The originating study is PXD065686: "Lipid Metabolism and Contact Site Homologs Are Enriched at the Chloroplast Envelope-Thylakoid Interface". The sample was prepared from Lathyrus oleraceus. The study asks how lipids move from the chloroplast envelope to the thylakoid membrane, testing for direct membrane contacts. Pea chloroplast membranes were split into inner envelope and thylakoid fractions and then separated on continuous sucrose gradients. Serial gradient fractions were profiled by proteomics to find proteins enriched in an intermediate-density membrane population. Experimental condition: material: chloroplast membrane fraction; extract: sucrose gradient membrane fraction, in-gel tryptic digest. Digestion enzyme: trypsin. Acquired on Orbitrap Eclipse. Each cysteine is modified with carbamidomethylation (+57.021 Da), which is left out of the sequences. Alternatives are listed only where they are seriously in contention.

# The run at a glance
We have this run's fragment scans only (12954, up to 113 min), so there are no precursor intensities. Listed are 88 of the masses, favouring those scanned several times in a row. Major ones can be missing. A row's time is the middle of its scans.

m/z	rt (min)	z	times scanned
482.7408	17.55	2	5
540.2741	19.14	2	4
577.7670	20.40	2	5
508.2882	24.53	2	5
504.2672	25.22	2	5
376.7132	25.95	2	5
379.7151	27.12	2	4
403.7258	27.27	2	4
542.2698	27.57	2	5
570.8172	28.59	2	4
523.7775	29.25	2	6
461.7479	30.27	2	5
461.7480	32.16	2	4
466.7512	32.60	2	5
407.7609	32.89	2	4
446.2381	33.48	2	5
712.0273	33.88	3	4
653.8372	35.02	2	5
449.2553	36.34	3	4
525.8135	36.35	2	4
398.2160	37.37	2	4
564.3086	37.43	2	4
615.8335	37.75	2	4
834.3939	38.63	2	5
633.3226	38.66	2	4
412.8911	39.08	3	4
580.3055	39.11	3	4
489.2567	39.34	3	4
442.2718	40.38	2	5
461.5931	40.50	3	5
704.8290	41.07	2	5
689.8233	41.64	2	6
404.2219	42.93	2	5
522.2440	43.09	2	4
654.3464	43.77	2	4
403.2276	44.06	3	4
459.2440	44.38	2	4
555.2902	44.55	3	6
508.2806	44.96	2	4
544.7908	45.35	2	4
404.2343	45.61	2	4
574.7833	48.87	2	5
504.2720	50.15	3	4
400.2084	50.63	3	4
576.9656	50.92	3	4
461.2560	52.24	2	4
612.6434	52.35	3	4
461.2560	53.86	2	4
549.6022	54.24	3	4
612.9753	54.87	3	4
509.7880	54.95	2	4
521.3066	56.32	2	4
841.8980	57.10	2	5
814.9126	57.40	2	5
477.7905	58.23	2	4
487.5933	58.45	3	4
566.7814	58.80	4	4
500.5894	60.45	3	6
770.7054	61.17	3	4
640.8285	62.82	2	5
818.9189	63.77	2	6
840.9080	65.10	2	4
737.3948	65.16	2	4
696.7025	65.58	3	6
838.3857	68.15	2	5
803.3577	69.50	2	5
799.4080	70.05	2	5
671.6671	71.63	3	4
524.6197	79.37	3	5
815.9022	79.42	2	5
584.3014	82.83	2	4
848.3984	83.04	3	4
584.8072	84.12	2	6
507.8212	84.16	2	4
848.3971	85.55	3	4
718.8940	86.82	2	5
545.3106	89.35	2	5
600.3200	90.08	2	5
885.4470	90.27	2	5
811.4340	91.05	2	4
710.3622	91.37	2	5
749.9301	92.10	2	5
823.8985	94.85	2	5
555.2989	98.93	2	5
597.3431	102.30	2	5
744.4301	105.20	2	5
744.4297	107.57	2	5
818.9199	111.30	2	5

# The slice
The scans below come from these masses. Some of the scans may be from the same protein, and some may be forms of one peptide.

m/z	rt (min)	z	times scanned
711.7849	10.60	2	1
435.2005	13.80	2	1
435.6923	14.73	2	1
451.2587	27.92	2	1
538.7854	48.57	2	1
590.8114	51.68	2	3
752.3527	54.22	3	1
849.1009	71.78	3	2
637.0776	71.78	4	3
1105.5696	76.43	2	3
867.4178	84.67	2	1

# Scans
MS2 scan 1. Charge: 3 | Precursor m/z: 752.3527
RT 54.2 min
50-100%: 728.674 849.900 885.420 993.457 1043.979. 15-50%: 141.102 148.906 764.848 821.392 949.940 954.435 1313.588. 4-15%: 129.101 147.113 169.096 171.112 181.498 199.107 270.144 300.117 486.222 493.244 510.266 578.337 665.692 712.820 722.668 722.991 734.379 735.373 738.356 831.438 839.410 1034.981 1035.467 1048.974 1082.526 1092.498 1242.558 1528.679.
Likeliest peptide: APTSEAGLSQACKDTCFGNLK
Confidence in the match: 99%
Labelled peaks:
| m/z | ion |
|---|---|
| 129.101 | y1-H2O+ |
| 141.102 | a2+ |
| 147.113 | y1+ |
| 169.096 | b2+ |
| 171.112 | int GL |
| 199.107 | int PT |
| 270.144 | b3+ |
| 486.222 | b5+ |
| 578.337 | y5+ |
| 712.820 | y12-NH3++ |
| 728.674 | y20+++ |
| 738.356 | y6+ |
| 764.848 | y13++ |
| 821.392 | y14++ |
| 839.410 | y7+ |
| 849.900 | y15++ |
| 885.420 | y16++ |
| 949.940 | y17++ |
| 954.435 | y8+ |
| 993.457 | y18++ |
| 1034.981 | y19-H2O++ |
| 1035.467 | y19-NH3++ |
| 1043.979 | y19++ |
| 1082.526 | y9+ |
| 1092.498 | y20++ |
| 1242.558 | y10+ |
| 1313.588 | y11+ |
| 1528.679 | y13+ |

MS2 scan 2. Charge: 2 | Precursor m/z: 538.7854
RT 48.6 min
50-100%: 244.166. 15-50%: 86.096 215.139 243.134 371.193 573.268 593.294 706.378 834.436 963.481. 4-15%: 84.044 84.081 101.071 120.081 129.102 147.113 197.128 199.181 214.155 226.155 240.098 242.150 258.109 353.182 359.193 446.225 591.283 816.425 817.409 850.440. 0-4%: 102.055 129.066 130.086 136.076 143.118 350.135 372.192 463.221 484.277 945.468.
Likeliest peptide: IEQLFSDPK
Confidence in the match: 99%
Labelled peaks:
| m/z | ion |
|---|---|
| 84.044 | imm E-H2O |
| 84.081 | imm K-NH3 |
| 86.096 | imm L/I |
| 101.071 | imm Q |
| 102.055 | imm E |
| 120.081 | imm F |
| 129.102 | y1-H2O+ |
| 130.086 | y1-NH3+ |
| 147.113 | y1+ |
| 214.155 | int QL-CO |
| 215.139 | a2+ |
| 226.155 | y2-H2O+ |
| 240.098 | int EQ-H2O |
| 242.150 | int QL |
| 243.134 | b2+ |
| 244.166 | y2+ |
| 258.109 | int EQ |
| 350.135 | int FSD |
| 353.182 | b3-H2O+ |
| 359.193 | y3+ |
| 371.193 | b3+ |
| 446.225 | y4+ |
| 463.221 | int LFSD |
| 484.277 | b4+ |
| 593.294 | y5+ |
| 706.378 | y6+ |
| 816.425 | y7-H2O+ |
| 817.409 | y7-NH3+ |
| 834.436 | y7+ |
| 945.468 | y8-H2O+ |
| 963.481 | y8+ |

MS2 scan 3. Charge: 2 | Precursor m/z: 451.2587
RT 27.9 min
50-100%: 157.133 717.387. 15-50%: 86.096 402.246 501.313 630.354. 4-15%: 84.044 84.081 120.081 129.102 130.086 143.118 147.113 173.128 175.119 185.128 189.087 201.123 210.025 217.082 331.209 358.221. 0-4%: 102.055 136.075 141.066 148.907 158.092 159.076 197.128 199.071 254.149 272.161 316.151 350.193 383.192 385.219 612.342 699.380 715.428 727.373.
Likeliest peptide: ALSEVAGVR
Confidence in the match: 99%
Labelled peaks:
| m/z | ion |
|---|---|
| 84.044 | imm E-H2O |
| 86.096 | imm L/I |
| 102.055 | imm E |
| 157.133 | a2+ |
| 158.092 | y1-NH3+ |
| 173.128 | int LS-CO |
| 175.119 | y1+ |
| 185.128 | b2+ |
| 189.087 | int SE-CO |
| 199.071 | int SE-H2O |
| 201.123 | int LS |
| 217.082 | int SE |
| 254.149 | b3-H2O+ |
| 272.161 | b3+ |
| 316.151 | int SEV |
| 331.209 | y3+ |
| 350.193 | y7-H2O++ |
| 383.192 | b4-H2O+ |
| 385.219 | y4-NH3+ |
| 402.246 | y4+ |
| 501.313 | y5+ |
| 612.342 | y6-H2O+ |
| 630.354 | y6+ |
| 699.380 | y7-H2O+ |
| 717.387 | y7+ |

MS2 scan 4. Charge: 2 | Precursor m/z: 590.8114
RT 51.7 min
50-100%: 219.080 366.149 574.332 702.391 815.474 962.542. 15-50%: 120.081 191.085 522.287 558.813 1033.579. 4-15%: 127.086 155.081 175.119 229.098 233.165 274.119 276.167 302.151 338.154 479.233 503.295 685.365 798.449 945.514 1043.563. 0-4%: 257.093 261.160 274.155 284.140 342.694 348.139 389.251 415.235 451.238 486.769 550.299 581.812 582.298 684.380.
Likeliest peptide: M[+15.9949]AFLQANITR
Confidence in the match: 99%
Labelled peaks:
| m/z | ion |
|---|---|
| 120.081 | imm F |
| 155.081 | b2-CH4SO+ |
| 175.119 | y1+ |
| 191.085 | a2+ |
| 219.080 | b2+ |
| 233.165 | int FL-CO |
| 261.160 | int FL |
| 276.167 | y2+ |
| 302.151 | b3-CH4SO+ |
| 338.154 | a3+ |
| 342.694 | y6-H2O++ |
| 348.139 | b3-H2O+ |
| 366.149 | b3+ |
| 389.251 | y3+ |
| 415.235 | b4-CH4SO+ |
| 451.238 | a4+ |
| 479.233 | b4+ |
| 503.295 | y4+ |
| 558.813 | precursor-CH4SO++ |
| 574.332 | y5+ |
| 581.812 | precursor-H2O++ |
| 582.298 | precursor-NH3++ |
| 684.380 | y6-H2O+ |
| 685.365 | y6-NH3+ |
| 702.391 | y6+ |
| 798.449 | y7-NH3+ |
| 815.474 | y7+ |
| 945.514 | y8-NH3+ |
| 962.542 | y8+ |
| 1033.579 | y9+ |

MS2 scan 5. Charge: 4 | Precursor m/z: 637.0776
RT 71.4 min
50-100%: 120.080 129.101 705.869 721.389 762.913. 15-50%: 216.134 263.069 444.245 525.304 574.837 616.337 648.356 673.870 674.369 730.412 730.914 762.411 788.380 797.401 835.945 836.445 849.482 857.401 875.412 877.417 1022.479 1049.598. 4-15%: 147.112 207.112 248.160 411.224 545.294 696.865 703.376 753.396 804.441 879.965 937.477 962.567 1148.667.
Likeliest peptide: SKVETQDSFLDM[+15.9949]VSLKPGGVYTK
Confidence in the match: 99%
Labelled peaks:
| m/z | ion |
|---|---|
| 120.080 | imm F |
| 129.101 | y1-H2O+ |
| 147.112 | y1+ |
| 216.134 | b2+ |
| 248.160 | y2+ |
| 263.069 | int DM[+15.9949] |
| 411.224 | y3+ |
| 444.245 | b4+ |
| 525.304 | y10++ |
| 545.294 | b5+ |
| 574.837 | y11++ |
| 648.356 | y12++ |
| 673.870 | y13-CH4SO++ |
| 674.369 | y13-CH4SO++ iso1 |
| 696.865 | y13-H2O++ |
| 703.376 | y7-H2O+ |
| 705.869 | y13++ |
| 721.389 | y7+ |
| 730.412 | y14-CH4SO++ |
| 730.914 | y14-CH4SO++ iso1 |
| 762.411 | y14++ |
| 762.913 | y14++ iso1 |
| 788.380 | b7+ |
| 835.945 | y15++ |
| 836.445 | y15++ iso1 |
| 849.482 | y8+ |
| 857.401 | b8-H2O+ |
| 875.412 | b8+ |
| 962.567 | y9+ |
| 1022.479 | b9+ |
| 1049.598 | y10+ |
| 1148.667 | y11+ |

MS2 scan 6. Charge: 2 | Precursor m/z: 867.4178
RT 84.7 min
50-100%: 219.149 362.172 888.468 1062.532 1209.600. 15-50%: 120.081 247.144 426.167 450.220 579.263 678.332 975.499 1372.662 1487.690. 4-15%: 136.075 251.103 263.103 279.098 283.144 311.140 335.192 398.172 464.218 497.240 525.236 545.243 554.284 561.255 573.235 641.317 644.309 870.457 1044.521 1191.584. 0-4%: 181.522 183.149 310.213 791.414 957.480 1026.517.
Likeliest peptide: VFDYFSSPIVEDSTK
Confidence in the match: 99%
Labelled peaks:
| m/z | ion |
|---|---|
| 120.081 | imm F |
| 136.075 | imm Y |
| 219.149 | a2+ |
| 247.144 | b2+ |
| 251.103 | int DY-CO |
| 263.103 | int FD |
| 279.098 | int DY |
| 283.144 | int YF-CO |
| 310.213 | int PIV |
| 311.140 | int YF |
| 335.192 | y3+ |
| 362.172 | b3+ |
| 398.172 | int YFS |
| 426.167 | int FDY |
| 450.220 | y4+ |
| 497.240 | a4+ |
| 525.236 | b4+ |
| 554.284 | int PIVED |
| 561.255 | y5-H2O+ |
| 573.235 | int FDYF |
| 579.263 | y5+ |
| 641.317 | int PIVEDS |
| 678.332 | y6+ |
| 791.414 | y7+ |
| 870.457 | y8-H2O+ |
| 888.468 | y8+ |
| 975.499 | y9+ |
| 1044.521 | y10-H2O+ |
| 1062.532 | y10+ |
| 1191.584 | y11-H2O+ |
| 1209.600 | y11+ |
| 1372.662 | y12+ |
| 1487.690 | y13+ |

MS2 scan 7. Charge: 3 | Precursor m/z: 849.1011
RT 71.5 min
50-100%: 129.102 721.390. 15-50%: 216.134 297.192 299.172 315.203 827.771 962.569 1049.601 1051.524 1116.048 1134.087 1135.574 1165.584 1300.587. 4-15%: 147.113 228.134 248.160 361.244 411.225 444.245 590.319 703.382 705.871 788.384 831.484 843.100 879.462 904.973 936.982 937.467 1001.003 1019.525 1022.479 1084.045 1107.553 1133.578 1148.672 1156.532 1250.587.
Same neutral mass as scan 5, in a different charge state and at about the same time. The peaks in common include that scan's y1+, y2+, y3+, y7+, y9+, y10+, y11+ and y13++.
Likeliest peptide: SKVETQDSFLDM[+15.9949]VSLKPGGVYTK
Confidence in the match: 99%
Labelled peaks:
| m/z | ion |
|---|---|
| 129.102 | y1-H2O+ |
| 147.113 | y1+ |
| 216.134 | b2+ |
| 248.160 | y2+ |
| 297.192 | b3-H2O+ |
| 315.203 | b3+ |
| 411.225 | y3+ |
| 444.245 | b4+ |
| 703.382 | y7-H2O+ |
| 705.871 | y13++ |
| 721.390 | y7+ |
| 788.384 | b7+ |
| 827.771 | precursor-CH4SO+++ |
| 843.100 | precursor-H2O+++ |
| 879.462 | y16++ |
| 904.973 | y17-CH4SO++ |
| 936.982 | y17++ |
| 962.569 | y9+ |
| 1001.003 | y18++ |
| 1019.525 | y19-CH4SO++ |
| 1022.479 | b9+ |
| 1049.601 | y10+ |
| 1051.524 | y19++ |
| 1084.045 | y20-CH4SO++ |
| 1116.048 | y20++ |
| 1133.578 | y21-CH4SO++ |
| 1134.087 | y21-CH4SO++ iso1 |
| 1135.574 | b10+ |
| 1148.672 | y11+ |
| 1165.584 | y21++ |
| 1250.587 | b11+ |

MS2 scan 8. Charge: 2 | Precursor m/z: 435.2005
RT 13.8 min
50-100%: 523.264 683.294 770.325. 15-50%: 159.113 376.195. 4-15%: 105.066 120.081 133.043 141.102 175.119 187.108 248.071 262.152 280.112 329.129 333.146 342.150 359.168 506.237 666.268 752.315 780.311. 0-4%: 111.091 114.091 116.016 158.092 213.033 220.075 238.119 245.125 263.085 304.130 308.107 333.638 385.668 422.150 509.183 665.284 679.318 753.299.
Likeliest peptide: VSCFNSR
Confidence in the match: 99%
Labelled peaks:
| m/z | ion |
|---|---|
| 120.081 | imm F |
| 133.043 | imm C(cam) |
| 158.092 | y1-NH3+ |
| 159.113 | a2+ |
| 175.119 | y1+ |
| 187.108 | b2+ |
| 220.075 | int SC-CO |
| 245.125 | y2-NH3+ |
| 248.071 | int SC |
| 262.152 | y2+ |
| 280.112 | int CF-CO |
| 308.107 | int CF |
| 329.129 | b3-H2O+ |
| 333.146 | y5-H2O++ |
| 333.638 | y5-NH3++ |
| 342.150 | y5++ |
| 359.168 | y3-NH3+ |
| 376.195 | y3+ |
| 385.668 | y6++ |
| 422.150 | int CFN |
| 506.237 | y4-NH3+ |
| 509.183 | int SCFN |
| 523.264 | y4+ |
| 665.284 | y5-H2O+ |
| 666.268 | y5-NH3+ |
| 683.294 | y5+ |
| 752.315 | y6-H2O+ |
| 753.299 | y6-NH3+ |
| 770.325 | y6+ |

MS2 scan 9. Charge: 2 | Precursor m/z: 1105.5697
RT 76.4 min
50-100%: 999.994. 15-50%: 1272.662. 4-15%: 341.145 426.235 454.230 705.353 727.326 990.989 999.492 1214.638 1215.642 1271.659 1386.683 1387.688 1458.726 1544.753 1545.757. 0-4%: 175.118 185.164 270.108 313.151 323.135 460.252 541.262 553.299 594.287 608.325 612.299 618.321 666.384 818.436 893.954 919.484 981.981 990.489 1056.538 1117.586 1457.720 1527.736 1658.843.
Likeliest peptide: VLPN[+0.9840]GAISADGPPTTLSGTGIDR
Confidence in the match: 90%
Labelled peaks:
| m/z | ion |
|---|---|
| 175.118 | y1+ |
| 185.164 | a2+ |
| 270.108 | int PN[+0.9840]G |
| 341.145 | int PN[+0.9840]GA |
| 454.230 | int PN[+0.9840]GAI |
| 460.252 | y4+ |
| 541.262 | int PN[+0.9840]GAIS |
| 553.299 | b6+ |
| 618.321 | y6+ |
| 666.384 | b7+ |
| 705.353 | y7+ |
| 818.436 | y8+ |
| 919.484 | y9+ |
| 990.489 | y21-H2O++ |
| 999.492 | y21++ |
| 1117.586 | y11+ |
| 1214.638 | y12+ |
| 1215.642 | y12+ iso1 |
| 1271.659 | y13+ |
| 1272.662 | y13+ iso1 |
| 1386.683 | y14+ |
| 1387.688 | y14+ iso1 |
| 1457.720 | y15+ |
| 1527.736 | y16-NH3+ |
| 1544.753 | y16+ |

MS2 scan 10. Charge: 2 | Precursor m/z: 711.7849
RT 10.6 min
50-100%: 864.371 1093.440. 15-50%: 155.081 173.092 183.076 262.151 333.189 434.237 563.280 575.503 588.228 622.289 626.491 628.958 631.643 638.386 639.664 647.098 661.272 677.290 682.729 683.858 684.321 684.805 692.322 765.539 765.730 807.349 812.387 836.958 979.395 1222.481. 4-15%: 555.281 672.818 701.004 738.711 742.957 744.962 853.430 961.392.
Likeliest peptide: EAENN[+0.9840]GDEETASR
Confidence in the match: 99%
Labelled peaks:
| m/z | ion |
|---|---|
| 173.092 | a2+ |
| 183.076 | b2-H2O+ |
| 262.151 | y2+ |
| 333.189 | y3+ |
| 434.237 | y4+ |
| 563.280 | y5+ |
| 692.322 | y6+ |
| 807.349 | y7+ |
| 864.371 | y8+ |
| 961.392 | y9-H2O+ |
| 979.395 | y9+ |
| 1093.440 | y10+ |
| 1222.481 | y11+ |

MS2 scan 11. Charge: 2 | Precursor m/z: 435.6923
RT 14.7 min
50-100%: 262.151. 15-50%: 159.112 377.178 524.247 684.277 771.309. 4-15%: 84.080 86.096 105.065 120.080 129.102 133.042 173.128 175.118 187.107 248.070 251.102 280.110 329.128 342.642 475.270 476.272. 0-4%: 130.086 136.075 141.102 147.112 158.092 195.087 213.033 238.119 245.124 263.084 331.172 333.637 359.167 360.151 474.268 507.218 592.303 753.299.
Against scan 8, this peptide measures about 0.98 Da heavier. Recurring here: scan 8's b2+, y1+ and y2+. Shifted by that mass, divided by the ion's charge: scan 8's y3+ to 377.178, y4+ to 524.247, y5+ to 684.277, y5++ to 342.642, y6+ to 771.309.
Likeliest peptide: VSCFN[+0.9840]SR
Confidence in the match: 99%
Labelled peaks:
| m/z | ion |
|---|---|
| 120.080 | imm F |
| 133.042 | imm C(cam) |
| 158.092 | y1-NH3+ |
| 159.112 | a2+ |
| 175.118 | y1+ |
| 187.107 | b2+ |
| 245.124 | y2-NH3+ |
| 248.070 | int SC |
| 262.151 | y2+ |
| 329.128 | b3-H2O+ |
| 333.637 | y5-H2O++ |
| 342.642 | y5++ |
| 359.167 | y3-H2O+ |
| 360.151 | y3-NH3+ |
| 377.178 | y3+ |
| 507.218 | y4-NH3+ |
| 524.247 | y4+ |
| 684.277 | y5+ |
| 753.299 | y6-H2O+ |
| 771.309 | y6+ |

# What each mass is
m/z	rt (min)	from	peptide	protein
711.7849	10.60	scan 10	EAENN[+0.9840]GDEETASR	Uncharacterized protein (A0A9D5AZ73)
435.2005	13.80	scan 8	VSCFNSR	TOC75
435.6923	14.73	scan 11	VSCFN[+0.9840]SR	TOC75
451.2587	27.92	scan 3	ALSEVAGVR	NADH dehydrogenase [ubiquinone] iron-sulfur protein 1, mitochondrial (A0A9D4WSZ6)
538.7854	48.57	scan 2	IEQLFSDPK	ATPD
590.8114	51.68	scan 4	M[+15.9949]AFLQANITR	TOC75
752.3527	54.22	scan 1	APTSEAGLSQACKDTCFGNLK	Tocopherol cyclase (A0A9D5ACW0)
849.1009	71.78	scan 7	SKVETQDSFLDM[+15.9949]VSLKPGGVYTK	TOC75
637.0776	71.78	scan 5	SKVETQDSFLDM[+15.9949]VSLKPGGVYTK	TOC75
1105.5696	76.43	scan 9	VLPN[+0.9840]GAISADGPPTTLSGTGIDR	TOC75
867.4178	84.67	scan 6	VFDYFSSPIVEDSTK	ATPD

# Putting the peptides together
- Scans 2 and 6: 2 peptides of ATP synthase delta chain, chloroplastic (ATPD, Q02758). These scans cover residues 96-119 of its 251 residues.
- Scans 4, 5, 7, 8, 9 and 11: 4 peptides of Protein TOC75, chloroplastic (TOC75, Q43715). These scans cover residues 175-197, 525-531 and 595-627 of its 809 residues.